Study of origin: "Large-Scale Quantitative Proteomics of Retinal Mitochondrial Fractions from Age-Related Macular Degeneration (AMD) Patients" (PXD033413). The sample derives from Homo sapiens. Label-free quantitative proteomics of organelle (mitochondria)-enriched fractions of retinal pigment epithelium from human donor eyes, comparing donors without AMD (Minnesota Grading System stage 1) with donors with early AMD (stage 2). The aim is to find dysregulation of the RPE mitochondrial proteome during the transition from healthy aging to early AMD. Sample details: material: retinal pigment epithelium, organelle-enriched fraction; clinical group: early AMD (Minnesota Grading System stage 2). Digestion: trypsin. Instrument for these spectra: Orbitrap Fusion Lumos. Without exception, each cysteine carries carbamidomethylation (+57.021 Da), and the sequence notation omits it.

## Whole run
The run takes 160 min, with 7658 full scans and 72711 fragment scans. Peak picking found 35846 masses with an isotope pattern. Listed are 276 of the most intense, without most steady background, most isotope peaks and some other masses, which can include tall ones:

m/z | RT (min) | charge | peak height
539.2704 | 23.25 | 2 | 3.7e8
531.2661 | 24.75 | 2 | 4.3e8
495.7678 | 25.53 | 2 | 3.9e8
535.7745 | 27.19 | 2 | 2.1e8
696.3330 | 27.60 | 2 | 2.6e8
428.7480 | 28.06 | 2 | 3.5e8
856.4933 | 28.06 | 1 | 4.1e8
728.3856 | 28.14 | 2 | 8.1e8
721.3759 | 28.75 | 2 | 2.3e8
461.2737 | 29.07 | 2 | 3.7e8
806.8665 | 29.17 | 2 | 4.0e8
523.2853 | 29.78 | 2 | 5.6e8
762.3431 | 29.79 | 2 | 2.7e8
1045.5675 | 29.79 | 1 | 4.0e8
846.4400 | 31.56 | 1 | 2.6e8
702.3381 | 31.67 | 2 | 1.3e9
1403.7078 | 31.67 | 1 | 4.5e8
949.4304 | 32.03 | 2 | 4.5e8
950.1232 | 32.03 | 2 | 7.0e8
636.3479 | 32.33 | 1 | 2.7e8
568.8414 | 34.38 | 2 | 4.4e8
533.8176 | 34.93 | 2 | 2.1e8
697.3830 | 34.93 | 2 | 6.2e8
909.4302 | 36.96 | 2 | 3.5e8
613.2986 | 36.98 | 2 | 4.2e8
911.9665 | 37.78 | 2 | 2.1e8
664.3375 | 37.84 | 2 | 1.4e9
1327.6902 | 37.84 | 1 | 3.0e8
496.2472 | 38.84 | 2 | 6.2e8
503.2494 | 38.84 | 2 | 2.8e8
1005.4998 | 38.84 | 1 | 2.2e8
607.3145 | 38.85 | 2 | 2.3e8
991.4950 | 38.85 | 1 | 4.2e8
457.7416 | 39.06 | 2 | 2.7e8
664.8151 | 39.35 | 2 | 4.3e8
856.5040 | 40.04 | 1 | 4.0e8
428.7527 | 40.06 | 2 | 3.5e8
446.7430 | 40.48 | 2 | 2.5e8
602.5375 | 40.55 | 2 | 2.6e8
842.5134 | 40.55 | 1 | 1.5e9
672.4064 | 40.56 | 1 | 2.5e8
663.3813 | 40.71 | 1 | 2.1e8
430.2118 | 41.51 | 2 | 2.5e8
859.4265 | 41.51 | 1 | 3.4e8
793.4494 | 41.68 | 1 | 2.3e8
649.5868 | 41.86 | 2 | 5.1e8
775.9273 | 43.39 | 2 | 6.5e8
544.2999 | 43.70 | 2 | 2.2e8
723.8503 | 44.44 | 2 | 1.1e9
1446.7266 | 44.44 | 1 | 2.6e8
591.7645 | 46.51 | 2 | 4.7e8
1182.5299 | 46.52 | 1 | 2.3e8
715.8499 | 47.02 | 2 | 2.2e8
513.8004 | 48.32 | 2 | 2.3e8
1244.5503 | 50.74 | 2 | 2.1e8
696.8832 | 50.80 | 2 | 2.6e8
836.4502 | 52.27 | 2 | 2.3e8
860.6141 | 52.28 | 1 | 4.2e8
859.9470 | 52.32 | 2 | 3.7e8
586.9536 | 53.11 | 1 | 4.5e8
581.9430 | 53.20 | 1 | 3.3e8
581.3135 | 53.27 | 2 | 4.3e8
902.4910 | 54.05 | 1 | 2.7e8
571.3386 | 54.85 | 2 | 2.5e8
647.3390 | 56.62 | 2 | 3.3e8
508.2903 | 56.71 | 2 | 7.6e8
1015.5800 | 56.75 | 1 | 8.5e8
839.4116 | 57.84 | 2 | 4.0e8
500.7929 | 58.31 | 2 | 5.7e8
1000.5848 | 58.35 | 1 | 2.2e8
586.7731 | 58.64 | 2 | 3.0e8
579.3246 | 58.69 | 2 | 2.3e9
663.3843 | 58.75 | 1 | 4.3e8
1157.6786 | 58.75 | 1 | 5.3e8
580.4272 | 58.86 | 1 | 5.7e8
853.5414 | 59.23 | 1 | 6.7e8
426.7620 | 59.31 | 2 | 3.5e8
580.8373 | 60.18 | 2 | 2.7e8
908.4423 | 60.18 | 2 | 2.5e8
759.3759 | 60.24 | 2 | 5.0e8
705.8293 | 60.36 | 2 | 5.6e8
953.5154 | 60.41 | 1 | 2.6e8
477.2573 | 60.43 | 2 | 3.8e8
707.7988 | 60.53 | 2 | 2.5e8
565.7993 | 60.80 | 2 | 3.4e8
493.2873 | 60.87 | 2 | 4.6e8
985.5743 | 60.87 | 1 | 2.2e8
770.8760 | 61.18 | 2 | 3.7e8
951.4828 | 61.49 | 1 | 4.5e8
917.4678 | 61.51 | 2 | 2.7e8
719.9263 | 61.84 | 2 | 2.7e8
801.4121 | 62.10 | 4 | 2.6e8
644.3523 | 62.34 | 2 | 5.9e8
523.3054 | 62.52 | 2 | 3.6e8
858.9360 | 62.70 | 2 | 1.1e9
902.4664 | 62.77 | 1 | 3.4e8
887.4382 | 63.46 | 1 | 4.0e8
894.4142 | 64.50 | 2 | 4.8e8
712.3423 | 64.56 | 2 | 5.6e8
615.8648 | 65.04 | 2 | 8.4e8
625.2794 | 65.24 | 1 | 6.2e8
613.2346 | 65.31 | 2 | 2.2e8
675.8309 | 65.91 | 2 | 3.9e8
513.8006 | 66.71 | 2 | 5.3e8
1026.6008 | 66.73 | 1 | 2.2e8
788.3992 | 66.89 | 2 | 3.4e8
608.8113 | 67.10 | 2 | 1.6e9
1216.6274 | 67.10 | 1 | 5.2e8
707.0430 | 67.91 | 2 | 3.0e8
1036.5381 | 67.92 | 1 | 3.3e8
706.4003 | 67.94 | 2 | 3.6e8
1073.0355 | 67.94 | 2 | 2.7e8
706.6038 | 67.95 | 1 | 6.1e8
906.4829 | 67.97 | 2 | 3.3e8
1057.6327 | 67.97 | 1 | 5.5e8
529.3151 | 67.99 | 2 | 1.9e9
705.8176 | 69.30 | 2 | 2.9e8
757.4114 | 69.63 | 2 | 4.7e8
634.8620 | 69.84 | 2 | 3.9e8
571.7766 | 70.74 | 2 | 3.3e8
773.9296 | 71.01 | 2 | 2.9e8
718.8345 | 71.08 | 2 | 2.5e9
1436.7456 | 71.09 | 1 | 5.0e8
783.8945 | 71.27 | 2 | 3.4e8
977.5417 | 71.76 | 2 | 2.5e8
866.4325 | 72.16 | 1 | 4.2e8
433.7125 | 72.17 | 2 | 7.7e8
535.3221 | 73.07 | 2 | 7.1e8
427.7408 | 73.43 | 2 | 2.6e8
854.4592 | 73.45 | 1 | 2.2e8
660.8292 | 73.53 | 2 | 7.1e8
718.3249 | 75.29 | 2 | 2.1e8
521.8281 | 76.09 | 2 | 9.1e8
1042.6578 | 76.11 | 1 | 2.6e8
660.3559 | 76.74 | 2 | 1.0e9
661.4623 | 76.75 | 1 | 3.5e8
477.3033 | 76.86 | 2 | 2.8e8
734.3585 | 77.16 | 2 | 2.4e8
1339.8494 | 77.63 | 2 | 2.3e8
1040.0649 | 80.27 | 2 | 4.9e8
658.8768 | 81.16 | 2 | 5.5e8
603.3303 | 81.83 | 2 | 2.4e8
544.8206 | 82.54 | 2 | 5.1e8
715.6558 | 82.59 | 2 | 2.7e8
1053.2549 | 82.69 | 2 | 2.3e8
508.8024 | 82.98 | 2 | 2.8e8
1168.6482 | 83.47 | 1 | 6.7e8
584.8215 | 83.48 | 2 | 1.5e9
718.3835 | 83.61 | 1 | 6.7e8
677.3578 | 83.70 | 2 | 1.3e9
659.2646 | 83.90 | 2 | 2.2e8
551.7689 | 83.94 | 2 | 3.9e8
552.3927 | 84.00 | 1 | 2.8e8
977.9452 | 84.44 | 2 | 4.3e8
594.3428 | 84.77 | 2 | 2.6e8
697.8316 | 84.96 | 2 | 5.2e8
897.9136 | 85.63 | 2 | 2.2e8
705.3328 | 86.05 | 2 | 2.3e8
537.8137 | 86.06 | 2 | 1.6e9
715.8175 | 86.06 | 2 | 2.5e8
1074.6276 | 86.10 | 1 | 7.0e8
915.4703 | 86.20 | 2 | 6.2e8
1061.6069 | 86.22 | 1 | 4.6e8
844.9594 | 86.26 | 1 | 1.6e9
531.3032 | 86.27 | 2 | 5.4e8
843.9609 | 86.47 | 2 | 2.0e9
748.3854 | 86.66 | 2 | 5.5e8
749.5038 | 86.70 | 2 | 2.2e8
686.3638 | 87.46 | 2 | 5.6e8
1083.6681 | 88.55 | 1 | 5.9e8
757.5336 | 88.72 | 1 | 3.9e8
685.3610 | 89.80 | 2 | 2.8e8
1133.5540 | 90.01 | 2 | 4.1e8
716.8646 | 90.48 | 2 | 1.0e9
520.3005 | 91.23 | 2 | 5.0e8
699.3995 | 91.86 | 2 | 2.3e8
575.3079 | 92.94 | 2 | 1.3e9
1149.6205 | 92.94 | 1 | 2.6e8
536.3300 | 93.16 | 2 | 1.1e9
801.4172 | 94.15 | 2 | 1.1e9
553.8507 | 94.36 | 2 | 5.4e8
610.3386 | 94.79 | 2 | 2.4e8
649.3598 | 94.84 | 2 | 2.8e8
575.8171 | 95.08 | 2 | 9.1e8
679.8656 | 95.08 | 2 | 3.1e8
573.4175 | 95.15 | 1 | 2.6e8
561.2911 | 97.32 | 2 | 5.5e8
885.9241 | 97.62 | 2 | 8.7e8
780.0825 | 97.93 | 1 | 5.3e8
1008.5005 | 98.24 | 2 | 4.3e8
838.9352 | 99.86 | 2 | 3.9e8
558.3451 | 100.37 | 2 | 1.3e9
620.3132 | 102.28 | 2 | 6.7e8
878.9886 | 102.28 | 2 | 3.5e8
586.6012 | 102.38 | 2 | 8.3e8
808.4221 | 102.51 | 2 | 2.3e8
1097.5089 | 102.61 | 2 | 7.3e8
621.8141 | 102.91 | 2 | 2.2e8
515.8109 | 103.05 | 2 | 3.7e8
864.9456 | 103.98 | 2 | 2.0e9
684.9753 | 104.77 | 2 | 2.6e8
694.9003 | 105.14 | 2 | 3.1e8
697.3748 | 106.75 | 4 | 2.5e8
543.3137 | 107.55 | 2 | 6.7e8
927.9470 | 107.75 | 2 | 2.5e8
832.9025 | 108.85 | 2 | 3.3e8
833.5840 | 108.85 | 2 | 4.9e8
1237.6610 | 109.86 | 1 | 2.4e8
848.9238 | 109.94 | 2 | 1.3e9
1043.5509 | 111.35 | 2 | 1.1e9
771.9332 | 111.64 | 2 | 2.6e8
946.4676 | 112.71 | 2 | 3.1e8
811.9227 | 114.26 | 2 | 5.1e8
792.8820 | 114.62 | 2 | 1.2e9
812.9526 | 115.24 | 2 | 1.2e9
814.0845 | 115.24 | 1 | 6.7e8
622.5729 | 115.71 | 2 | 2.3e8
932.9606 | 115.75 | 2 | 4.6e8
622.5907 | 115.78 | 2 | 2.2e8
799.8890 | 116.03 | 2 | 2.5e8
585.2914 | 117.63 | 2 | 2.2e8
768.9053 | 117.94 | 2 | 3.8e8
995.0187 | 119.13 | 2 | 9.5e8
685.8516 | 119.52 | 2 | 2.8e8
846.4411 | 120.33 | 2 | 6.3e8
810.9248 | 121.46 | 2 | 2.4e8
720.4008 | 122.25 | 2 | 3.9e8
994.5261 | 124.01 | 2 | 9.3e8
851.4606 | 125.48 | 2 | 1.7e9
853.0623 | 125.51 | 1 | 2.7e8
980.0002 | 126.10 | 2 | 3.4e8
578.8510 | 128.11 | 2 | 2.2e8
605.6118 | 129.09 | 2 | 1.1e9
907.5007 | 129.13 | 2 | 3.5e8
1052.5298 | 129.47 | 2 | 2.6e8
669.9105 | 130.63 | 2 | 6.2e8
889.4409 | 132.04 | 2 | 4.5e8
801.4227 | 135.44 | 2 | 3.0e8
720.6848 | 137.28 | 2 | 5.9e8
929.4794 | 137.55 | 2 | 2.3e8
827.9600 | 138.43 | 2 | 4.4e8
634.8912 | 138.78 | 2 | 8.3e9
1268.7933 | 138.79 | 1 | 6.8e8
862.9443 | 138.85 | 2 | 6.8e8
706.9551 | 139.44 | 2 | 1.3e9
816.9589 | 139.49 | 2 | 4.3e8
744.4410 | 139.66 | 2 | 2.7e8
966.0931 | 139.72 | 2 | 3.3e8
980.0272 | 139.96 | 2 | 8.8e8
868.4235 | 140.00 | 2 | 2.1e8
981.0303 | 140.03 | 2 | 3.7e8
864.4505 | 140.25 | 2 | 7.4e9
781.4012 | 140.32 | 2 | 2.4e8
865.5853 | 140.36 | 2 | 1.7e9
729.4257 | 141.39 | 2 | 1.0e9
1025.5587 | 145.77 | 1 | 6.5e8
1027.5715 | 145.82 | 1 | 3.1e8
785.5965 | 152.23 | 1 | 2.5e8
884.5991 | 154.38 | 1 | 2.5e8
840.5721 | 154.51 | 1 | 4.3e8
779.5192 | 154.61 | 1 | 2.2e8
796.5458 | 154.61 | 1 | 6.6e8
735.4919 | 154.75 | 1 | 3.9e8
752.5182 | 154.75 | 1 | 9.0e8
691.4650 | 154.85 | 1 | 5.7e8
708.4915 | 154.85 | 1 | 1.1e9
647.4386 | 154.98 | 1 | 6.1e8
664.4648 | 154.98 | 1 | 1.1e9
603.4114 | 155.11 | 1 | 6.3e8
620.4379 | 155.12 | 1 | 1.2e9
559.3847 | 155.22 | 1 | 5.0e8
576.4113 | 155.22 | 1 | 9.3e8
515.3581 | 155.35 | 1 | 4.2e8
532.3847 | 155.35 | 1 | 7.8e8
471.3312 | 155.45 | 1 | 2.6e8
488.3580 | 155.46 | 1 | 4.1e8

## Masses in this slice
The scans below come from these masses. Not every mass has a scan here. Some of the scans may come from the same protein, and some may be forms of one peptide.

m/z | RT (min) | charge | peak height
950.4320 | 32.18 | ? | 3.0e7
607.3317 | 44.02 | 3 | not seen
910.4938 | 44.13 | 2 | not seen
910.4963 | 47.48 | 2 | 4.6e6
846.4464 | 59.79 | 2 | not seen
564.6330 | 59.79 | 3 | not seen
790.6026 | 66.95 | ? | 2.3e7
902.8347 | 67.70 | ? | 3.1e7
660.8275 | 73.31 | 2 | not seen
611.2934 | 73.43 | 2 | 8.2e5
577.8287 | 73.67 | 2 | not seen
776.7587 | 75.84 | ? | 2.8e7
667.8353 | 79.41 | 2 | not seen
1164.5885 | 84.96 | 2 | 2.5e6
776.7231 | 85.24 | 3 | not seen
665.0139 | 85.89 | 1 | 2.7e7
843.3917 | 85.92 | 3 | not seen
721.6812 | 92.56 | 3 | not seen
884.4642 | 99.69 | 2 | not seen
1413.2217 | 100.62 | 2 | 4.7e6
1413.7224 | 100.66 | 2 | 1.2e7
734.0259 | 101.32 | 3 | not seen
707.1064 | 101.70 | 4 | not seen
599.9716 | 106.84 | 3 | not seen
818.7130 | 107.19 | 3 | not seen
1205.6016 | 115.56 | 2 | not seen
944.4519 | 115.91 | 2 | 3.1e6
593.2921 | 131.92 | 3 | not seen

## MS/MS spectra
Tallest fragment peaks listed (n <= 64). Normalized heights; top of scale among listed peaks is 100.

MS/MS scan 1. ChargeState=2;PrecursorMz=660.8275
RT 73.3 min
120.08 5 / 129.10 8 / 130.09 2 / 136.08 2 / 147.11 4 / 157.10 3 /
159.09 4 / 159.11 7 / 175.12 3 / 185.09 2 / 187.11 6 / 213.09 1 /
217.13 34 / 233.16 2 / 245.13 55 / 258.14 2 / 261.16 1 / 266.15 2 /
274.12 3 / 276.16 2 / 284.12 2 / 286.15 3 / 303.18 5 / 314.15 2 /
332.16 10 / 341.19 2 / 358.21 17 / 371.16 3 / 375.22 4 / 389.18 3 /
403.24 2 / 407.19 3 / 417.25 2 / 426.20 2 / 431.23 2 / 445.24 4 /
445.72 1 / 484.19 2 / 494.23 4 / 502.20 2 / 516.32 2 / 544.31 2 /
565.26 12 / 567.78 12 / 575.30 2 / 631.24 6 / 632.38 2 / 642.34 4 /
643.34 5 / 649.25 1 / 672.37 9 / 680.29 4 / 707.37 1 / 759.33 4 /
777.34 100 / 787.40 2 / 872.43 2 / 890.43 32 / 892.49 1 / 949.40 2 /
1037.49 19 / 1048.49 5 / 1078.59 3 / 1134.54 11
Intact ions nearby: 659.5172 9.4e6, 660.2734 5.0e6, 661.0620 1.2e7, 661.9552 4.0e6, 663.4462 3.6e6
What each peak is:
120.08  imm(F)
129.10  y1-H2O+
130.09  y1-NH3+
147.11  y1+
157.10  int(SP-CO)
159.11  a2+
185.09  int(SP)
187.11  b2+
213.09  int(PD)
217.13  int(PF-CO)
245.13  int(PF)
258.14  y2-H2O+
266.15  b3-H2O+
276.16  y2+
284.12  int(PDA)
314.15  int(SPF-H2O)
332.16  int(SPF)
358.21  int(PFL)
371.16  int(PDAS)
389.18  y7++
403.24  a4+
407.19  y3+
431.23  b4+
445.24  int(SPFL)
445.72  y8++
494.23  y4+
502.20  int(PDASM)
516.32  a5+
544.31  b5+
565.26  y5+
567.78  y10++
631.24  int(PDASME)
680.29  y6+
759.33  y7-H2O+
777.34  y7+
890.43  y8+
1037.49  y9+
1134.54  y10+
Rank 1: VSPFLPDASMEK
ID confidence: high

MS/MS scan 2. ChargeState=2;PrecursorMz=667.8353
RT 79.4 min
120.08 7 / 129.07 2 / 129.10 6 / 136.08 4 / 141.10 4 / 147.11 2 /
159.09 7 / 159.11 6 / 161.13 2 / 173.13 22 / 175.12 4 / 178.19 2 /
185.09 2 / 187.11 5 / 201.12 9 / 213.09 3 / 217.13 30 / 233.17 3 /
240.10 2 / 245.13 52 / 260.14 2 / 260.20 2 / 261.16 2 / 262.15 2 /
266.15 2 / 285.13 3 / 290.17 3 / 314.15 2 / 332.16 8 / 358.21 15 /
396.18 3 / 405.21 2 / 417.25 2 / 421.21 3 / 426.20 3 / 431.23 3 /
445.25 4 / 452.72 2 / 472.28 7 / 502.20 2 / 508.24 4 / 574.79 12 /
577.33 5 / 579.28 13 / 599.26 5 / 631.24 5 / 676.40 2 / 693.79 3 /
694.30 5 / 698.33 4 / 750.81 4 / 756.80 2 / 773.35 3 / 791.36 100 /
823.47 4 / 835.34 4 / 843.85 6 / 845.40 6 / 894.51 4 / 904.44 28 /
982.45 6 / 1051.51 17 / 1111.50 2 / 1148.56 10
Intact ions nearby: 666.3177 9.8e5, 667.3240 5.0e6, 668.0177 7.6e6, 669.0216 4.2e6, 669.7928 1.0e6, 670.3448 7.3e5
Against scan 1, this peptide measures about 14.02 Da heavier. The peaks in common include scan 1's b2+, b4+ and y1+. Shifted by that mass: that scan's y2+ to 290.17, y3+ to 421.21, y4+ to 508.24, y5+ to 579.28, y6+ to 694.30.
What each peak is:
120.08  imm(F)
129.10  y1-H2O+
147.11  y1+
159.11  a2+
185.09  int(SP)
187.11  b2+
213.09  int(PD)
217.13  int(PF-CO)
233.17  int(FL-CO)
245.13  int(PF)
261.16  int(FL)
266.15  b3-H2O+
290.17  y2+
314.15  int(SPF-H2O)
332.16  int(SPF)
358.21  int(PFL)
396.18  y7++
421.21  y3+
431.23  b4+
445.25  int(SPFL)
452.72  y8++
502.20  int(PDASM)
508.24  y4+
574.79  y10++
579.28  y5+
694.30  y6+
773.35  y7-H2O+
791.36  y7+
904.44  y8+
1051.51  y9+
1148.56  y10+
Rank 1: VSPFLPDASME[+14.0157]K
ID confidence: fairly high

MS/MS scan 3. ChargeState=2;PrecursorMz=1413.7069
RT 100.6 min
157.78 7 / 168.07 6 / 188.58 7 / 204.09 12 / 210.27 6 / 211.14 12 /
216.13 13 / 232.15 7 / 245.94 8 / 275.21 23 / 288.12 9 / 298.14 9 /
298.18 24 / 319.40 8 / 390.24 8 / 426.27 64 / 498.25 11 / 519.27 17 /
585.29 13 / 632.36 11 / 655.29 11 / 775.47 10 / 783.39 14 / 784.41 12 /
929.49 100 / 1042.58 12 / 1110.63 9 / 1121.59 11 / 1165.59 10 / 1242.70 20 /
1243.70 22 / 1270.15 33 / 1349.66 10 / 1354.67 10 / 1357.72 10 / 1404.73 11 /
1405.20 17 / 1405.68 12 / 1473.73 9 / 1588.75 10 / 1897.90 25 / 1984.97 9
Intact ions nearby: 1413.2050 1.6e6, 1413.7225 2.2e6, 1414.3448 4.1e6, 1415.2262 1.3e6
What each peak is:
275.21  y2+
288.12  b3+
298.14  int(AEP)
298.18  int(PLS)
426.27  int(PLSK)
498.25  b5+
519.27  y4+
585.29  b6+
632.36  y5+
929.49  y8+
1042.58  y9+
1242.70  y11+
1243.70  y11+ isotope
1357.72  y12+
Rank 1: SAEPLSKPWLEDDDSLLPAEIEDKK at M+1
ID confidence: fairly high

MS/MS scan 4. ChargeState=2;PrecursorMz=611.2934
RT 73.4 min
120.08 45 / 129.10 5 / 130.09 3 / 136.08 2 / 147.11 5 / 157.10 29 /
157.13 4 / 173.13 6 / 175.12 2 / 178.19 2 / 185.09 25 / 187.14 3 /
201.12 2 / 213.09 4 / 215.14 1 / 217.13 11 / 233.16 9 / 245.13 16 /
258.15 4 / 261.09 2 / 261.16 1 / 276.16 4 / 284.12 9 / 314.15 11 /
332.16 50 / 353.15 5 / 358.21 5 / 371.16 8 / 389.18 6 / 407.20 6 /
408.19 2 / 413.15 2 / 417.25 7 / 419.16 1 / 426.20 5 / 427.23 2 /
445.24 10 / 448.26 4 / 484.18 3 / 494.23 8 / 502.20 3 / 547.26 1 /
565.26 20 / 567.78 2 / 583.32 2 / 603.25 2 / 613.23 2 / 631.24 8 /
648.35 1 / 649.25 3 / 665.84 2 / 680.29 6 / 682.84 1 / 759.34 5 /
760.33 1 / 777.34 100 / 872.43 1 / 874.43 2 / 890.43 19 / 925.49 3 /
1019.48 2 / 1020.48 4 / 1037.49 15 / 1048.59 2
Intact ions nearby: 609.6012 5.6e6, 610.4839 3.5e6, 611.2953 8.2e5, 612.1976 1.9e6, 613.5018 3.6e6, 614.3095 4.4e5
Against scan 1, the neutral mass is about 99.07 Da lighter. The peaks in common include scan 1's y4+, y5+, y6+, y7+, y7++, y8+, y9+ and y10++. Moved by the same mass: scan 1's b4+ to 332.16 (b3+ here), b5+ to 445.24 (b4+ here).
What each peak is:
120.08  imm(F)
129.10  y1-H2O+
130.09  y1-NH3+
147.11  y1+
157.10  a2+
185.09  b2+
213.09  int(PD)
217.13  int(PF-CO)
233.16  int(FL-CO)
245.13  int(PF)
258.15  y2-H2O+
261.09  int(ME)
261.16  int(FL)
276.16  y2+
284.12  int(PDA)
314.15  b3-H2O+
332.16  b3+
358.21  int(PFL)
371.16  int(PDAS)
389.18  y7++
407.20  y3+
417.25  a4+
419.16  int(ASME)
427.23  b4-H2O+
445.24  b4+
494.23  y4+
502.20  int(PDASM)
547.26  y5-H2O+
565.26  y5+
567.78  y10++
631.24  int(PDASME)
680.29  y6+
759.34  y7-H2O+
777.34  y7+
890.43  y8+
1019.48  y9-H2O+
1037.49  y9+
Rank 1: SPFLPDASMEK
ID confidence: high

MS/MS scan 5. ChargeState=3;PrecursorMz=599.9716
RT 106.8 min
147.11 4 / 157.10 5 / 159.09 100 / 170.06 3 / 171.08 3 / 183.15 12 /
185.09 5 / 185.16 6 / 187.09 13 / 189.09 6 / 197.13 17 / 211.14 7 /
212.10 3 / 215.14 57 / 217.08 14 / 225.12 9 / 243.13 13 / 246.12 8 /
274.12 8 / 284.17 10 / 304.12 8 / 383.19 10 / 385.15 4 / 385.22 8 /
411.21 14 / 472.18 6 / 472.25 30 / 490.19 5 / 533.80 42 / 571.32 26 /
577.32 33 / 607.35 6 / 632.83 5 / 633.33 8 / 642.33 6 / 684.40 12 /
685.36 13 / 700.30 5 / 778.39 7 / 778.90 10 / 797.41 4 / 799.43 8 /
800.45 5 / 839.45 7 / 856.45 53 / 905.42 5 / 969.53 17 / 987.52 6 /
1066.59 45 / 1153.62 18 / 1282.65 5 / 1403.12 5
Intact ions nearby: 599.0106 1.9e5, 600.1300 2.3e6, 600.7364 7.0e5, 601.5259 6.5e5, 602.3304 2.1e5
What each peak is:
147.11  y1+
157.10  int(SP-CO)
159.09  imm(W)
183.15  int(PL-CO)
185.09  int(SP)
189.09  int(ST)
211.14  int(PL)
215.14  a2+
217.08  int(SE)
225.12  b2-H2O+
243.13  b2+
246.12  int(WS-CO)
274.12  int(WS)
284.17  y2+
304.12  int(SES)
383.19  int(PLGD)
385.22  y3+
411.21  b3-H2O+
472.25  y4+
490.19  int(WSES)
533.80  y10++
571.32  y5+
577.32  y11++
632.83  y12-H2O++
633.33  y12-H2O++ isotope
684.40  y6+
685.36  y13++
778.39  y14++
778.90  y14++ isotope
799.43  y7+
856.45  y8+
969.53  y9+
1066.59  y10+
1153.62  y11+
1282.65  y12+
Rank 1: ELWSESPLGDLVSTHK
ID confidence: high

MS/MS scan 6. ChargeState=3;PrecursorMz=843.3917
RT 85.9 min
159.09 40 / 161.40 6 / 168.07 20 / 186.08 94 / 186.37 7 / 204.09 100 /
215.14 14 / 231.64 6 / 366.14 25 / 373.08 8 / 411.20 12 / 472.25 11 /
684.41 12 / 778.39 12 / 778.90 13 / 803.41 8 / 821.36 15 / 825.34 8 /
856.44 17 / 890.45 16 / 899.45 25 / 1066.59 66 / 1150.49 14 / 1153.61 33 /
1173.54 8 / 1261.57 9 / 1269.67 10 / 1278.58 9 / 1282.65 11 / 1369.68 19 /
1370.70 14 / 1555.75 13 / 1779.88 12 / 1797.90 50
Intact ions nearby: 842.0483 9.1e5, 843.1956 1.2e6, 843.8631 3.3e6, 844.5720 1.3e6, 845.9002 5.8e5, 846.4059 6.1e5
What each peak is:
159.09  imm(W)
168.07  ox HexNAc-2H2O
186.08  ox HexNAc-H2O
204.09  ox HexNAc
215.14  a2+
366.14  ox HexHexNAc
411.20  b3-H2O+
472.25  y4+
684.41  y6+
778.39  y14++
856.44  y8+
899.45  Y0++
1066.59  y10+
1153.61  y11+
1282.65  y12+
1369.68  y13+
1555.75  y14+
1797.90  Y0+
Rank 1: ELWSESPLGDLVSTHK with O-linked sugar of composition HexNAc2Hex2 (+730.264 Da) (unlocalised)
ID confidence: fairly high

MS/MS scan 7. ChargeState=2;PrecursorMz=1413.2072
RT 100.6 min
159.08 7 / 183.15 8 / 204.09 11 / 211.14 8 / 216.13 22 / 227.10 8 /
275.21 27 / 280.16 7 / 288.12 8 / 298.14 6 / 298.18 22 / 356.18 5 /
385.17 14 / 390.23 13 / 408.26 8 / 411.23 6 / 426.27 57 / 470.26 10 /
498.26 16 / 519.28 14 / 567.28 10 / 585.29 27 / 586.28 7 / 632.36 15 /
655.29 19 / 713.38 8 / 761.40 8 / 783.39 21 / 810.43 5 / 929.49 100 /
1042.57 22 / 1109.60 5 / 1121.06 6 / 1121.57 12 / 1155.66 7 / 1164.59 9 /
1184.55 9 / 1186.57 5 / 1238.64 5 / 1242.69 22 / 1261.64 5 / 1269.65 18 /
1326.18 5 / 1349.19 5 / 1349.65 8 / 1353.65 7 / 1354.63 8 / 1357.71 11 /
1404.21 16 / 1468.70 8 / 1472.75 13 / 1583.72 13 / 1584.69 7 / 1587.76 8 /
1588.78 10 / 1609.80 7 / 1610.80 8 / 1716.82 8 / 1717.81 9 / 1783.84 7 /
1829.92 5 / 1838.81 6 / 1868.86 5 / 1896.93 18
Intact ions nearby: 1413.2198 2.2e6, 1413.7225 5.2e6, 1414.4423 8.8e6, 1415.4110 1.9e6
What each peak is:
159.08  b2+
183.15  int(PL-CO)
211.14  int(PL)
216.13  int(SK)
227.10  int(EP)
275.21  y2+
280.16  int(PLS-H2O)
288.12  b3+
298.14  int(AEP)
298.18  int(PLS)
385.17  b4+
390.23  y3+
426.27  int(PLSK)
470.26  a5+
498.26  b5+
519.28  y4+
567.28  b6-H2O+
585.29  b6+
632.36  y5+
655.29  int(PAEIED)
713.38  b7+
761.40  y6+
810.43  b8+
929.49  y8+
1042.57  y9+
1109.60  b10+
1121.06  y19++
1121.57  y19++ isotope
1155.66  y10+
1164.59  y20++
1238.64  b11+
1242.69  y11+
1269.65  y22++
1357.71  y12+
1404.21  p-H2O++
1468.70  b13+
1472.75  y13+
1583.72  b14+
1587.76  y14+
1716.82  y15+
1717.81  y15+ isotope
1783.84  b16+
1896.93  b17+
Rank 1: SAEPLSKPWLEDDDSLLPAEIEDKK
ID confidence: high

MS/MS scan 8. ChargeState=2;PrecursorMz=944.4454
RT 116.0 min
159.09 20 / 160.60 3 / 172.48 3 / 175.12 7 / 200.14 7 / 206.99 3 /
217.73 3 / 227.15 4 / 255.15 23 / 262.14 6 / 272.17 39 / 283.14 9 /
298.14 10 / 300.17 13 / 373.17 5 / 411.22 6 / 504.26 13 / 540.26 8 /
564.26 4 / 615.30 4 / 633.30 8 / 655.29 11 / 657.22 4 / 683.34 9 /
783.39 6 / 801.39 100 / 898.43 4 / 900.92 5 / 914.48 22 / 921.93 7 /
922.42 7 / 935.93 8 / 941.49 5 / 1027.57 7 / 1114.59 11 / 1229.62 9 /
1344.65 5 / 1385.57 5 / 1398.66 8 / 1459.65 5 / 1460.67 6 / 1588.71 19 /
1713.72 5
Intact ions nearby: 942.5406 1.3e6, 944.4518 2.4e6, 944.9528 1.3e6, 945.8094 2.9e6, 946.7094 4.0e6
What each peak is:
159.09  imm(W)
262.14  y2+
272.17  a2+
298.14  int(PAE)
300.17  b2+
373.17  y3-H2O+
411.22  int(LPAE)
504.26  y4+
540.26  int(PAEIE)
615.30  y5-H2O+
633.30  y5+
655.29  int(PAEIED)
783.39  y7-H2O+
801.39  y7+
914.48  y8+
935.93  p-NH3++
1027.57  y9+
1114.59  y10+
1229.62  y11+
1344.65  y12+
1459.65  y13+
1460.67  y13+ isotope
1588.71  y14+
Rank 1: WLEDDDSLLPAEIEDK
ID confidence: high

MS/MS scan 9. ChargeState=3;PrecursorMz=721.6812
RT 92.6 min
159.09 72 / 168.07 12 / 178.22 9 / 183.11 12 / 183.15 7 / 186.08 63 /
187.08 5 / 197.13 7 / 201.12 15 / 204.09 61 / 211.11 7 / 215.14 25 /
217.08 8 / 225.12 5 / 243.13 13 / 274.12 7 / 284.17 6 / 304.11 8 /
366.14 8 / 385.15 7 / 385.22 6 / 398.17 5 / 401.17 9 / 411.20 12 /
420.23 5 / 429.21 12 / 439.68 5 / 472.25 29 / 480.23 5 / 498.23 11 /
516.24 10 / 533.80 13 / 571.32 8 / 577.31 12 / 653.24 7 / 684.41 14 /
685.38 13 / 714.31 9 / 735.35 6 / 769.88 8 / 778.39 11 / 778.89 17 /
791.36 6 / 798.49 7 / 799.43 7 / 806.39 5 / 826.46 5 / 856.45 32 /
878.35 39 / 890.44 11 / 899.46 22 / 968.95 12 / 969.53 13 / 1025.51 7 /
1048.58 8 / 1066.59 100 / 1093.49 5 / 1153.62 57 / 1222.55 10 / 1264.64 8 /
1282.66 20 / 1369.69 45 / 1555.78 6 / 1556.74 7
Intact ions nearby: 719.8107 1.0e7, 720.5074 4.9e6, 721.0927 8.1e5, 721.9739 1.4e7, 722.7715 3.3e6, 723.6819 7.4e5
What each peak is:
159.09  imm(W)
168.07  ox HexNAc-2H2O
186.08  ox HexNAc-H2O
204.09  ox HexNAc
215.14  a2+
217.08  int(SE)
225.12  b2-H2O+
243.13  b2+
274.12  int(WS)
284.17  y2+
304.11  int(SES)
366.14  ox HexHexNAc
385.22  y3+
401.17  int(SESP)
411.20  b3-H2O+
429.21  b3+
472.25  y4+
498.23  b4-H2O+
516.24  b4+
533.80  y10++
571.32  y5+
577.31  y11++
684.41  y6+
714.31  b6-H2O+
769.88  y14-NH3++
778.39  y14++
778.89  y14++ isotope
799.43  y7+
856.45  y8+
899.46  Y0++
969.53  y9+
1048.58  y10-H2O+
1066.59  y10+
1153.62  y11+
1282.66  y12+
1369.69  y13+
1555.78  y14+
Rank 1: ELWSESPLGDLVSTHK and O-linked sugar of composition HexNAc1Hex1 (+365.132 Da), position not fixed by the fragments
ID confidence: fairly high

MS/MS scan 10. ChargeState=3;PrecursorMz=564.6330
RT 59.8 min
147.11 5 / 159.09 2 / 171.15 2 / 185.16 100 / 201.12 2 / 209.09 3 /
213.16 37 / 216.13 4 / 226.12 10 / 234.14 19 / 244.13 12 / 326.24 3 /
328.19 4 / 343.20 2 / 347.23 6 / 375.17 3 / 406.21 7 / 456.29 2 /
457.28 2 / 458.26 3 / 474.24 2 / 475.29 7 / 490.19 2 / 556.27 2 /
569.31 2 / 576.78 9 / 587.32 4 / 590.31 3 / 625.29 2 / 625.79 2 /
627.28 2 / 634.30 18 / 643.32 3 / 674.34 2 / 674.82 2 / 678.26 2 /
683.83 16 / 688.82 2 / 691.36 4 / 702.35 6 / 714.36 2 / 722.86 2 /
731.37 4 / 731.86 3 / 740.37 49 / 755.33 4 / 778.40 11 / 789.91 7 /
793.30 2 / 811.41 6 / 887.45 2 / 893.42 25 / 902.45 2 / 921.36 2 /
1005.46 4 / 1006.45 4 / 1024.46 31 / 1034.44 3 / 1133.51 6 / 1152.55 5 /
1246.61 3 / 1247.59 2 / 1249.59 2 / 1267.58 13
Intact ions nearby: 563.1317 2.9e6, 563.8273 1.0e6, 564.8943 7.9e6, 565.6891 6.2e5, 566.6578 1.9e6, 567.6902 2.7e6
What each peak is:
147.11  y1+
185.16  a2+
201.12  int(IS)
213.16  b2+
216.13  y2-H2O+
234.14  y2+
244.13  int(DK)
326.24  b3+
328.19  int(LVD)
343.20  int(VDK)
347.23  y3+
375.17  int(DKM)
457.28  y4-H2O+
458.26  y4-NH3+
474.24  int(VDKM)
475.29  y4+
576.78  y10++
590.31  y5+
625.29  y11-H2O++
625.79  y11-NH3++
634.30  y11++
674.34  y6-NH3+
674.82  y12-H2O++
683.83  y12++
691.36  y6+
731.37  y13-H2O++
731.86  y13-NH3++
740.37  y13++
778.40  y7+
789.91  y14++
893.42  y8+
1006.45  y9-H2O+
1024.46  y9+
1152.55  y10+
1267.58  y11+
Rank 1: LVLVDKMDSTDQISK
ID confidence: high

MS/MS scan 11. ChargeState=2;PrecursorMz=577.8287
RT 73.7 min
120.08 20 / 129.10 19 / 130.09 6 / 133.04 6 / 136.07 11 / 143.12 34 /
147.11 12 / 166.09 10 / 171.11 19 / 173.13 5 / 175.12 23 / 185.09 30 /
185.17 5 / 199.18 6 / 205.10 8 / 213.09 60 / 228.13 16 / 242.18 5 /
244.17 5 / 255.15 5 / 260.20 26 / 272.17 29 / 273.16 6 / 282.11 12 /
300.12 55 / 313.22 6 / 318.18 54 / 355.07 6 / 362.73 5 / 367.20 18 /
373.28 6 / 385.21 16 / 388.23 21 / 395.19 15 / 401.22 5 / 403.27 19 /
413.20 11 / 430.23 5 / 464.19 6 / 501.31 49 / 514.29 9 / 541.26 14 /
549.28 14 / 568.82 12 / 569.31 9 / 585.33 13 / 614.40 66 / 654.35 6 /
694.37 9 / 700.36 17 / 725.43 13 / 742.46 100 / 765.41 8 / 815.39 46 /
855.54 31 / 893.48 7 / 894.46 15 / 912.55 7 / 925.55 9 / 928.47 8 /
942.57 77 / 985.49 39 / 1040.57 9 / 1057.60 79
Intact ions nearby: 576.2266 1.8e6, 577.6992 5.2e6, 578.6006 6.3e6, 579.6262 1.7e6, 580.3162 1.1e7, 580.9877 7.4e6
What each peak is:
175.12  y1+
185.09  a2+
213.09  b2+
228.13  int(IN)
282.11  b3-H2O+
300.12  b3+
385.21  a4+
388.23  y3+
395.19  b4-H2O+
413.20  b4+
501.31  y4+
541.26  b5+
568.82  p-H2O++
569.31  p-NH3++
614.40  y5+
654.35  b6+
725.43  y6-NH3+
742.46  y6+
855.54  y7+
925.55  y8-NH3+
942.57  y8+
1040.57  y9-NH3+
1057.60  y9+
Rank 1: PDSLQLINVR
ID confidence: high

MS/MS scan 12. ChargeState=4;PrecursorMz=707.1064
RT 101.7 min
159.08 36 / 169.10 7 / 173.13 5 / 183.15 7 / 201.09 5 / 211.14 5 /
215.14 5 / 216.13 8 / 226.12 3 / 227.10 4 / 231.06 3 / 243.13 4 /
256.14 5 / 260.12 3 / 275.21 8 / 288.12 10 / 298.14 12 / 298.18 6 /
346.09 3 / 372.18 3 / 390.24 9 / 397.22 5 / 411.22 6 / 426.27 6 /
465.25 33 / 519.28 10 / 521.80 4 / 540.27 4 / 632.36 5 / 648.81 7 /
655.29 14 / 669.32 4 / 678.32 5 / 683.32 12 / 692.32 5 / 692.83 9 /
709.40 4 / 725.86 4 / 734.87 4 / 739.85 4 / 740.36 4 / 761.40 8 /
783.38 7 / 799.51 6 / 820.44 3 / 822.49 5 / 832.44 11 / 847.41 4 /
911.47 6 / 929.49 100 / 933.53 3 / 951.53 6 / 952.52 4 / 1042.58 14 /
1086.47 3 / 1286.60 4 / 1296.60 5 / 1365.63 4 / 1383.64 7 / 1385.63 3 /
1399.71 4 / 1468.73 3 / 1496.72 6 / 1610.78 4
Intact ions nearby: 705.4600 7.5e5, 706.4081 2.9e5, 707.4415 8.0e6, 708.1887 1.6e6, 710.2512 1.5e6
The same neutral mass as scan 7, at another charge. Shared peaks include that scan's b3+, y2+, y3+, y4+, y5+, y6+, y8+ and y9+.
What each peak is:
159.08  b2+
169.10  int(PA)
183.15  int(PL-CO)
201.09  int(AE)
211.14  int(PL)
215.14  int(LE-CO)
216.13  int(SK)
227.10  int(EP)
231.06  int(DD)
243.13  int(LE)
260.12  a3+
275.21  y2+
288.12  b3+
298.14  int(AEP)
298.18  int(PLS)
346.09  int(DDD)
372.18  int(EIE)
390.24  y3+
397.22  int(PWL)
411.22  int(AEPL)
426.27  int(PLSK)
465.25  y8++
519.28  y4+
521.80  y9++
540.27  int(PAEIE)
632.36  y5+
655.29  int(PAEIED)
761.40  y6+
832.44  y7+
911.47  y8-H2O+
929.49  y8+
1042.58  y9+
Rank 1: SAEPLSKPWLEDDDSLLPAEIEDKK
ID confidence: fairly high

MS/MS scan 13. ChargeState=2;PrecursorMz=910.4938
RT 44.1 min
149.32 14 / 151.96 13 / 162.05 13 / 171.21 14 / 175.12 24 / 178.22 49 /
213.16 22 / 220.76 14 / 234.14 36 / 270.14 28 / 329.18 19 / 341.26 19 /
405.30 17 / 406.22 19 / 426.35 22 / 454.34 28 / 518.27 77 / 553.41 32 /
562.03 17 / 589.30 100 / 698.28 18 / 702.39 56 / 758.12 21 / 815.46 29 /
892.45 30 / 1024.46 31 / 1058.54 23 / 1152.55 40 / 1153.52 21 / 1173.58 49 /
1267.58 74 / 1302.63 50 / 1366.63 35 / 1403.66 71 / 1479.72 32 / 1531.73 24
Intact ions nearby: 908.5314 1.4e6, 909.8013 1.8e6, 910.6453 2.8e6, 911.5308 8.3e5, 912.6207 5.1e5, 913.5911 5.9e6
Against scan 10, this peptide measures about 128.10 Da heavier. Shared peaks include scan 10's y2+, y9+, y10+ and y11+. Moved by the same mass: that scan's b2+ to 341.26 (b3+ here), b3+ to 454.34 (b4+ here).
What each peak is:
234.14  y2+
329.18  int(QIS)
341.26  b3+
454.34  b4+
553.41  b5+
1024.46  y9+
1152.55  y10+
1267.58  y11+
1366.63  y12+
1479.72  y13+
Rank 1: KLVLVDKMDSTDQISK
ID confidence: fairly high
Another precursor seems to contribute: TSVQTEDDQLIAGQSAR, charge 2, m/z 909.94; its peaks: y1+ 175.12, y5+ 518.27, y6+ 589.30, y7+ 702.39, y8+ 815.46, y11+ 1173.58, y12+ 1302.63, y13+ 1403.66, y14+ 1531.73

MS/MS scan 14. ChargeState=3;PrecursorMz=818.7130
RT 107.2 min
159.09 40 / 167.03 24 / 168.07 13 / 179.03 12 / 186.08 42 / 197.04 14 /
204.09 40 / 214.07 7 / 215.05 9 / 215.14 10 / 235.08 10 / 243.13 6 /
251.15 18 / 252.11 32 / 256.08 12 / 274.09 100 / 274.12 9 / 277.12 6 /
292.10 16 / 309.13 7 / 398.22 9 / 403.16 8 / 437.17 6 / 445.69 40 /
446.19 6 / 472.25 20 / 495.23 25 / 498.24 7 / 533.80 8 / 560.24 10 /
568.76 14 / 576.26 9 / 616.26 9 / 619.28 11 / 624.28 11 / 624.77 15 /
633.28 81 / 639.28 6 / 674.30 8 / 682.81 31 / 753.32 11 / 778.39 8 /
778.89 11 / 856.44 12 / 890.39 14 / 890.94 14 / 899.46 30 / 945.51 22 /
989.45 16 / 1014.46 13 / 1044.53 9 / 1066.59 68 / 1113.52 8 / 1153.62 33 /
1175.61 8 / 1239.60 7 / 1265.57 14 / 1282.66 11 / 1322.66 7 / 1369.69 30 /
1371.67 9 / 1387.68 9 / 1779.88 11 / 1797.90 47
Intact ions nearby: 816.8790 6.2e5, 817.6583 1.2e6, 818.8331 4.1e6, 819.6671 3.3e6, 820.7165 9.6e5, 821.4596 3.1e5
What each peak is:
159.09  imm(W)
168.07  ox HexNAc-2H2O
186.08  ox HexNAc-H2O
204.09  ox HexNAc
215.14  a2+
243.13  b2+
274.09  ox NeuAc-H2O
292.10  ox NeuAc
403.16  int(WSE)
472.25  y4+
498.24  b4-H2O+
533.80  y10++
778.39  y14++
778.89  y14++ isotope
856.44  y8+
899.46  Y0++
1066.59  y10+
1153.62  y11+
1282.66  y12+
1369.69  y13+
1797.90  Y0+
Rank 1: ELWSESPLGDLVSTHK, carrying O-linked sugar of composition HexNAc1Hex1NeuAc1 (+656.228 Da) at an undetermined site
ID confidence: fairly high

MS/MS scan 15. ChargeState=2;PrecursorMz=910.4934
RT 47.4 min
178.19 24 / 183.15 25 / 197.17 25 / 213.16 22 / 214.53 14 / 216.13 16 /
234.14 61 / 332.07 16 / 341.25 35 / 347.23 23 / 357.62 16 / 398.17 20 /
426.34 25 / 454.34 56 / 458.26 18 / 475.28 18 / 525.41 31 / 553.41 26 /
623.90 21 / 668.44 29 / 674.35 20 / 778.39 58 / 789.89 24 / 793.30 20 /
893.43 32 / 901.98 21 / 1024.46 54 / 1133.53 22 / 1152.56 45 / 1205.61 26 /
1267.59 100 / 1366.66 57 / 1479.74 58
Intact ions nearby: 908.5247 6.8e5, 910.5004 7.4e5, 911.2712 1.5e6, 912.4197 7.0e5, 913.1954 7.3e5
The same precursor as scan 13, but 3 min later. Shared peaks include scan 13's b4+, b5+, y2+, y9+, y10+, y11+, y12+ and y13+.
What each peak is:
213.16  int(LV)
216.13  y2-H2O+
234.14  y2+
341.25  b3+
347.23  y3+
426.34  a4+
454.34  b4+
458.26  y4-NH3+
475.28  y4+
525.41  a5+
553.41  b5+
668.44  b6+
778.39  y7+
789.89  y14++
893.43  y8+
901.98  p-NH3++
1024.46  y9+
1152.56  y10+
1267.59  y11+
1366.66  y12+
1479.74  y13+
Rank 1: KLVLVDKMDSTDQISK
ID confidence: high

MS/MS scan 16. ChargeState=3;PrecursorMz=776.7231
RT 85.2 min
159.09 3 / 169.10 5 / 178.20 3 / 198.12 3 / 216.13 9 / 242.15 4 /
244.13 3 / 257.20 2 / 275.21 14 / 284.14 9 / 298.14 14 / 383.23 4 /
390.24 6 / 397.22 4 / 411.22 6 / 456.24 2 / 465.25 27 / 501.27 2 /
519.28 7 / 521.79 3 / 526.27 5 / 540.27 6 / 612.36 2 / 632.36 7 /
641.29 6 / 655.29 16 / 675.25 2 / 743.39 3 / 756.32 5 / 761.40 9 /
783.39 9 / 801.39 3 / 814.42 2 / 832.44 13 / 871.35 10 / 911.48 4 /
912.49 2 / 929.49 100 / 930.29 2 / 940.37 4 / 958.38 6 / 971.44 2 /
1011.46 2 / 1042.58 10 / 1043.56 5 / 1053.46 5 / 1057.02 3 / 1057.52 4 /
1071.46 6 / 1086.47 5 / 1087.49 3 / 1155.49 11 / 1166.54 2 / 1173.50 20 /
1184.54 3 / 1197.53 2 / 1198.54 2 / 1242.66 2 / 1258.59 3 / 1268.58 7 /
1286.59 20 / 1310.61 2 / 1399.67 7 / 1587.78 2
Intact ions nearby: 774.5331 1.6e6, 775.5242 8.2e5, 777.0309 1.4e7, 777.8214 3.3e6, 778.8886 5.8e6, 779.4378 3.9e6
Relative to scan 12, this peptide measures about 497.25 Da lighter. Shared peaks include scan 12's y4+, y5+, y6+, y7+, y8+, y8++, y9+ and y9++.
What each peak is:
159.09  imm(W)
169.10  int(PA)
198.12  b2-H2O+
216.13  b2+
244.13  int(DK)
257.20  y2-H2O+
275.21  y2+
284.14  int(PW)
298.14  int(PAE)
390.24  y3+
397.22  int(PWL)
411.22  int(LPAE)
456.24  y8-H2O++
465.25  y8++
501.27  y4-H2O+
519.28  y4+
521.79  y9++
526.27  int(PWLE)
540.27  int(PAEIE)
632.36  y5+
641.29  int(PWLED)
655.29  int(PAEIED)
743.39  y6-H2O+
756.32  int(PWLEDD)
761.40  y6+
832.44  y7+
911.48  y8-H2O+
929.49  y8+
971.44  b8+
1042.58  y9+
1057.02  y18++
1057.52  y18++ isotope
1086.47  b9+
1155.49  b10-H2O+
1173.50  b10+
1258.59  a11+
1268.58  b11-H2O+
1286.59  b11+
1399.67  b12+
1587.78  y14+
Rank 1: SKPWLEDDDSLLPAEIEDKK
ID confidence: high

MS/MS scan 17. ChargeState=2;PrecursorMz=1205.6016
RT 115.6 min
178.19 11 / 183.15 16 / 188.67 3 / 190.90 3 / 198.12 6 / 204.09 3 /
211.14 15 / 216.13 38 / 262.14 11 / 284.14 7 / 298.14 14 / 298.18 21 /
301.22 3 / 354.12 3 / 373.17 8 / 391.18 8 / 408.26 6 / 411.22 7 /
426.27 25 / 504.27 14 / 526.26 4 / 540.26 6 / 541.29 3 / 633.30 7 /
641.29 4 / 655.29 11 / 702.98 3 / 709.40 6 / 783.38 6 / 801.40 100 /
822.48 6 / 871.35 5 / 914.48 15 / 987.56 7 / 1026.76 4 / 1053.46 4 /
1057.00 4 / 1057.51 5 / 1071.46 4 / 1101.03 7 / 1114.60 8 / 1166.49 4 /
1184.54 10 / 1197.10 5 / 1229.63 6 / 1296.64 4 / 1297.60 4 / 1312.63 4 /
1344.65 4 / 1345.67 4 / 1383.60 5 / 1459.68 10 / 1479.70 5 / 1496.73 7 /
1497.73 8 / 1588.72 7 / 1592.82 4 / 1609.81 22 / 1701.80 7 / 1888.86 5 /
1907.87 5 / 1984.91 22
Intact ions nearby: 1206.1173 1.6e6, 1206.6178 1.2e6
Compared with scan 8, the neutral mass is about 522.31 Da heavier. Shared peaks include that scan's y5+, y7+, y8+, y10+, y11+, y12+, y13+ and y14+. Shifted by that mass: scan 8's b2+ to 822.48 (b7+ here).
What each peak is:
183.15  a2+
198.12  int(SK-H2O)
211.14  b2+
216.13  int(SK)
262.14  y2+
284.14  int(PW)
298.14  int(PAE)
298.18  b3+
373.17  y3-H2O+
391.18  y3+
408.26  b4-H2O+
411.22  int(LPAE)
426.27  b4+
504.27  y4+
526.26  int(PWLE)
540.26  int(PAEIE)
633.30  y5+
641.29  int(PWLED)
655.29  int(PAEIED)
709.40  b6+
783.38  y7-H2O+
801.40  y7+
822.48  b7+
914.48  y8+
1114.60  y10+
1197.10  p-NH3++
1229.63  y11+
1344.65  y12+
1459.68  y13+
1479.70  b13-NH3+
1496.73  b13+
1497.73  b13+ isotope
1588.72  y14+
1609.81  b14+
1701.80  y15+
1984.91  y17+
Rank 1: PLSKPWLEDDDSLLPAEIEDK
ID confidence: high

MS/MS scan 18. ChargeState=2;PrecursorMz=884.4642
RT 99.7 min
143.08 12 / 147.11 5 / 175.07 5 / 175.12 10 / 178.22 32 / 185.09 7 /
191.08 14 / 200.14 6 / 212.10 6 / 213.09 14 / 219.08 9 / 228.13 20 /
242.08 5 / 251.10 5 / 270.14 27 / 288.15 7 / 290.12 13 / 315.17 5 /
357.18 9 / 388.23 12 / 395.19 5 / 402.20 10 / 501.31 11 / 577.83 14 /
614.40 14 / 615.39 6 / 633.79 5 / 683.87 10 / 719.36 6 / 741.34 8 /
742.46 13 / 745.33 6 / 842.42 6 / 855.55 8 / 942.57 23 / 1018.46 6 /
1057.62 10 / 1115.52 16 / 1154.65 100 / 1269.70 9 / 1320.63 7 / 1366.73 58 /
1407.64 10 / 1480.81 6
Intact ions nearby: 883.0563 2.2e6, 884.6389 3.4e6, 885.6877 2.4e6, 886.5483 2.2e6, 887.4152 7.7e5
Relative to scan 11, the neutral mass is about 613.27 Da heavier. The peaks in common include scan 11's y1+, y3+, y4+, y5+, y6+, y7+, y8+ and y9+.
What each peak is:
175.07  b2+
175.12  y1+
185.09  int(PD-CO)
212.10  int(NP)
213.09  int(PD)
228.13  int(LN)
270.14  b3-H2O+
288.15  b3+
315.17  int(SLN)
388.23  y3+
402.20  b4+
501.31  y4+
577.83  y10++
614.40  y5+
683.87  y12++
742.46  y6+
855.55  y7+
942.57  y8+
1057.62  y9+
1154.65  y10+
1269.70  y11+
1366.73  y12+
Rank 1: SSLNPDPDSLQLINVR
ID confidence: high

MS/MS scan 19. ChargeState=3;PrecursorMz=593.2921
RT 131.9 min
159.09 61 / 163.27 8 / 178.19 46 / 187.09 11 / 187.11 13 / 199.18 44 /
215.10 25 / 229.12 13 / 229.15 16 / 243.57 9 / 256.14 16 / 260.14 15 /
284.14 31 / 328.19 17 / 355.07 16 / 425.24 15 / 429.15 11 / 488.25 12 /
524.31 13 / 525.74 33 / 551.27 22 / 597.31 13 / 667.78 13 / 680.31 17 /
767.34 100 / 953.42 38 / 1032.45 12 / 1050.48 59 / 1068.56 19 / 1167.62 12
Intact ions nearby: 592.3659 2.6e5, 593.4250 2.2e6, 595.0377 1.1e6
What each peak is:
159.09  imm(W)
187.11  a2+
215.10  b2+
229.12  int(DL)
256.14  int(WP-CO)
284.14  int(WP)
328.19  b3+
524.31  b5-H2O+
525.74  y9++
551.27  y5+
680.31  y6+
767.34  y7+
953.42  y8+
1032.45  y9-H2O+
1050.48  y9+
Rank 1: VDLITWPWSETSSEK
ID confidence: high

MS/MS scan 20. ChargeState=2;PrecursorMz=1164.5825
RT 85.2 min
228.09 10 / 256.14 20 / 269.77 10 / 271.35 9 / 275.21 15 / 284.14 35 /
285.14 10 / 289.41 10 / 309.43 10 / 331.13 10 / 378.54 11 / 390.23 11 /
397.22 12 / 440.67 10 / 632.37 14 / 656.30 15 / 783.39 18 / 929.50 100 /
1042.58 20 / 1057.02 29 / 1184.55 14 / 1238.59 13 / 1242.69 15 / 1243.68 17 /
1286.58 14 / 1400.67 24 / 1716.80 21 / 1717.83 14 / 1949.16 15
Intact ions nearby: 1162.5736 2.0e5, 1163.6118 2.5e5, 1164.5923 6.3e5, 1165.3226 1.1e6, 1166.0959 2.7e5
Same neutral mass as scan 16, at another charge and at about the same time. Recurring here: scan 16's b11+, y2+, y3+, y5+, y8+, y9+ and y18++.
What each peak is:
256.14  int(PW-CO)
275.21  y2+
284.14  int(PW)
390.23  y3+
397.22  int(PWL)
632.37  y5+
929.50  y8+
1042.58  y9+
1057.02  y18++
1242.69  y11+
1286.58  b11+
1716.80  y15+
Rank 1: SKPWLEDDDSLLPAEIEDKK
ID confidence: fairly high

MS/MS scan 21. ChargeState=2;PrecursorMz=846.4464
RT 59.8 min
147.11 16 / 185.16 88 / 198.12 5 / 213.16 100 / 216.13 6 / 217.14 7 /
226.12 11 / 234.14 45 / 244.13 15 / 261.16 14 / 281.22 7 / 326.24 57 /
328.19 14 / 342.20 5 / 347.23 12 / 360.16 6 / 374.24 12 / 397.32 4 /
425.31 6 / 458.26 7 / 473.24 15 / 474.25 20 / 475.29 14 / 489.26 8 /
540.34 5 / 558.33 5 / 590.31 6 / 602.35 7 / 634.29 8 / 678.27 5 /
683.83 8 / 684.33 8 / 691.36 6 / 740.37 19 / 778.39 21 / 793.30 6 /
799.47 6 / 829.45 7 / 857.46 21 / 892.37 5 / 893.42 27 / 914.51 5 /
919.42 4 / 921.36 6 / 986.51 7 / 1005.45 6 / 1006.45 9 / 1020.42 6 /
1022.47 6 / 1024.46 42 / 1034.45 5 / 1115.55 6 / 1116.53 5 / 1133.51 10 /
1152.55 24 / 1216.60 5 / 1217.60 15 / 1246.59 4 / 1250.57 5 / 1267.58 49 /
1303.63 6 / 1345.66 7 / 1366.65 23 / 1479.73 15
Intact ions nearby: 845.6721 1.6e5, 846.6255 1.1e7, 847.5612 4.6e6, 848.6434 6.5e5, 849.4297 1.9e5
Same neutral mass as scan 10, at another charge and at about the same time. The peaks in common include that scan's y7+, y8+, y9+, y10+, y11+, y11++, y12++ and y13++.
What each peak is:
147.11  y1+
185.16  a2+
213.16  b2+
216.13  y2-H2O+
234.14  y2+
244.13  int(DK)
326.24  b3+
328.19  int(LVD)
347.23  y3+
397.32  a4+
425.31  b4+
458.26  y4-NH3+
475.29  y4+
540.34  b5+
590.31  y5+
634.29  y11++
683.83  y12++
684.33  y12++ isotope
691.36  y6+
740.37  y13++
778.39  y7+
799.47  b7+
893.42  y8+
914.51  b8+
1006.45  y9-H2O+
1024.46  y9+
1152.55  y10+
1217.60  b11+
1267.58  y11+
1345.66  b12+
1366.65  y12+
1479.73  y13+
Rank 1: LVLVDKMDSTDQISK
ID confidence: high

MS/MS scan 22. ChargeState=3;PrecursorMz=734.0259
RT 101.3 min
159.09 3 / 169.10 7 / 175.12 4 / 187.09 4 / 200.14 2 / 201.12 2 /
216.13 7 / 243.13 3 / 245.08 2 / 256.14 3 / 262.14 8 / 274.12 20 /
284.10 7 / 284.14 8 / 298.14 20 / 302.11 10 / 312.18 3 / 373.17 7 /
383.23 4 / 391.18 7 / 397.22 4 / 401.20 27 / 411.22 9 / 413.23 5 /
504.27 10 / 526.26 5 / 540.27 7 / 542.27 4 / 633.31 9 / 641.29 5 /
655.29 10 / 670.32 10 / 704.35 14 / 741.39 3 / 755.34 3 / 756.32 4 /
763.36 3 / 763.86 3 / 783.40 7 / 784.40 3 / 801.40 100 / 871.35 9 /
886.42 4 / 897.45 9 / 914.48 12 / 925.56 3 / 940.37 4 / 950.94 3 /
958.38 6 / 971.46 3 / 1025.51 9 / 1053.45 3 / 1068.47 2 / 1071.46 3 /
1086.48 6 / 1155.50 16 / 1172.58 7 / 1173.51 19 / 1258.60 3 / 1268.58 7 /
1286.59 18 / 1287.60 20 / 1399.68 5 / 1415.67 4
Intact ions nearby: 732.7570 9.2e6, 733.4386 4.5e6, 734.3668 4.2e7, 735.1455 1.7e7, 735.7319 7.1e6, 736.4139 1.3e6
Relative to scan 16, the neutral mass is about 128.09 Da lighter. Shared peaks include scan 16's b2+, b9+, b10+, b11+ and b12+. Moved by the same mass: scan 16's y3+ to 262.14 (y2+ here), y4+ to 391.18 (y3+ here), y5+ to 504.27 (y4+ here), y6+ to 633.31 (y5+ here), y7+ to 704.35 (y6+ here).
What each peak is:
159.09  imm(W)
169.10  int(PA)
201.12  int(SL)
216.13  b2+
243.13  int(LE)
245.08  int(ED)
256.14  int(PW-CO)
262.14  y2+
284.14  int(PW)
298.14  int(PAE)
373.17  y3-H2O+
391.18  y3+
397.22  int(PWL)
401.20  y7++
411.22  int(LPAE)
504.27  y4+
526.26  int(PWLE)
540.27  int(PAEIE)
633.31  y5+
641.29  int(PWLED)
655.29  int(PAEIED)
704.35  y6+
741.39  b6+
756.32  int(PWLEDD)
801.40  y7+
897.45  y8-NH3+
914.48  y8+
1068.47  b9-H2O+
1086.48  b9+
1155.50  b10-H2O+
1173.51  b10+
1258.60  a11+
1268.58  b11-H2O+
1286.59  b11+
1287.60  b11+ isotope
1399.68  b12+
Rank 1: SKPWLEDDDSLLPAEIEDK
ID confidence: high

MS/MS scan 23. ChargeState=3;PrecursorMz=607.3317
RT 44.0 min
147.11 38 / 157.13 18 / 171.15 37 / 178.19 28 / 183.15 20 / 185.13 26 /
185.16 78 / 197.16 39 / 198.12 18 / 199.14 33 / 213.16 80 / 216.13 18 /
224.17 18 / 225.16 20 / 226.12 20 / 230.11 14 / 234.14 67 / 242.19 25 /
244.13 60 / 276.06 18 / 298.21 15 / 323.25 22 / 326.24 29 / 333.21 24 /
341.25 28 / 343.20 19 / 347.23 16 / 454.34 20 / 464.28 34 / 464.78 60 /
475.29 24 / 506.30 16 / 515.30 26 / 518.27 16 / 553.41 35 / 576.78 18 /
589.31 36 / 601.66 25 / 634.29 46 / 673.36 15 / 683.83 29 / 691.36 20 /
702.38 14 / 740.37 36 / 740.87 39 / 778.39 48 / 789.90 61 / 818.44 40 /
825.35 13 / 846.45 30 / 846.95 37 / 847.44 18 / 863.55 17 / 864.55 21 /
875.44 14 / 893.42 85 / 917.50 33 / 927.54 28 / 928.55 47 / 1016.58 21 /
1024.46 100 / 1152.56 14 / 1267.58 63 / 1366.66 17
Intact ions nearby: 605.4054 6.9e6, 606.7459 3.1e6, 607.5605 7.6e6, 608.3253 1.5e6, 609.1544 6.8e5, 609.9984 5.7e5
The same neutral mass as scan 13, in a different charge state and at about the same time. Recurring here: that scan's b3+, b4+, b5+, y2+, y9+, y10+ and y11+.
What each peak is:
147.11  y1+
185.16  int(LV-CO)
213.16  int(LV)
216.13  y2-H2O+
224.17  b2-H2O+
225.16  b2-NH3+
234.14  y2+
242.19  b2+
244.13  int(DK)
323.25  b3-H2O+
326.24  int(LVL)
341.25  b3+
343.20  int(VDK)
347.23  y3+
454.34  b4+
475.29  y4+
553.41  b5+
576.78  y10++
601.66  p-NH3+++
634.29  y11++
673.36  b12++
683.83  y12++
691.36  y6+
740.37  y13++
740.87  y13++ isotope
778.39  y7+
789.90  y14++
846.45  y15++
846.95  y15++ isotope
893.42  y8+
1024.46  y9+
1152.56  y10+
1267.58  y11+
1366.66  y12+
Rank 1: KLVLVDKMDSTDQISK
ID confidence: high

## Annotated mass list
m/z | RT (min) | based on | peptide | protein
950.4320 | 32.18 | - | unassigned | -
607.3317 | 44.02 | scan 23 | KLVLVDKMDSTDQISK | IMPG2
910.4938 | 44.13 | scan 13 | KLVLVDKMDSTDQISK | IMPG2
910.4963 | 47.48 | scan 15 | KLVLVDKMDSTDQISK | IMPG2
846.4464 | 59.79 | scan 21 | LVLVDKMDSTDQISK | IMPG2
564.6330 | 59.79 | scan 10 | LVLVDKMDSTDQISK | IMPG2
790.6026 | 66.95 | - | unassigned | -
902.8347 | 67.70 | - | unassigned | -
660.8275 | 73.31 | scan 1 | VSPFLPDASMEK | IMPG2
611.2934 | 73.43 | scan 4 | SPFLPDASMEK | IMPG2
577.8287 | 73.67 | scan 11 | PDSLQLINVR | IMPG2
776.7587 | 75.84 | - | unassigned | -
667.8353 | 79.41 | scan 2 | VSPFLPDASME[+14.0157]K | IMPG2
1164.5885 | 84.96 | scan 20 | SKPWLEDDDSLLPAEIEDKK | IMPG2
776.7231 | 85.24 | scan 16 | SKPWLEDDDSLLPAEIEDKK | IMPG2
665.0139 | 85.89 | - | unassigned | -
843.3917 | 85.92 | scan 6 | ELWSESPLGDLVSTHK, carrying O-linked sugar of composition HexNAc2Hex2 (+730.264 Da) at an undetermined site | IMPG2
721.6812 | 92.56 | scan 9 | ELWSESPLGDLVSTHK plus O-linked sugar of composition HexNAc1Hex1 (+365.132 Da), site not determined | IMPG2
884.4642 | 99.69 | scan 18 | SSLNPDPDSLQLINVR | IMPG2
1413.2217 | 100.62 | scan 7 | SAEPLSKPWLEDDDSLLPAEIEDKK | IMPG2
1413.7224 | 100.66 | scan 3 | SAEPLSKPWLEDDDSLLPAEIEDKK at M+1 | IMPG2
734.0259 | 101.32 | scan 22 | SKPWLEDDDSLLPAEIEDK | IMPG2
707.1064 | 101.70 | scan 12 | SAEPLSKPWLEDDDSLLPAEIEDKK | IMPG2
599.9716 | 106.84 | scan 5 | ELWSESPLGDLVSTHK | IMPG2
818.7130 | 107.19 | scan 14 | ELWSESPLGDLVSTHK plus O-linked sugar of composition HexNAc1Hex1NeuAc1 (+656.228 Da), site not determined | IMPG2
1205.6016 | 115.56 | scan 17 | PLSKPWLEDDDSLLPAEIEDK | IMPG2
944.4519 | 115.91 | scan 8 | WLEDDDSLLPAEIEDK | IMPG2
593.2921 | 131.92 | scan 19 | VDLITWPWSETSSEK | IMPG2

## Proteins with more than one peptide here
- Scans 1, 2, 3, 4, 5, 6, 7, 8, 9, 10, 11, 12, 13, 14, 15, 16, 17, 18, 19, 20, 21, 22 and 23: 13 peptides of Interphotoreceptor matrix proteoglycan 2 (IMPG2, Q9BZV3). These scans cover residues 371-386, 448-463, 582-593 and 609-663 of its 1241 residues.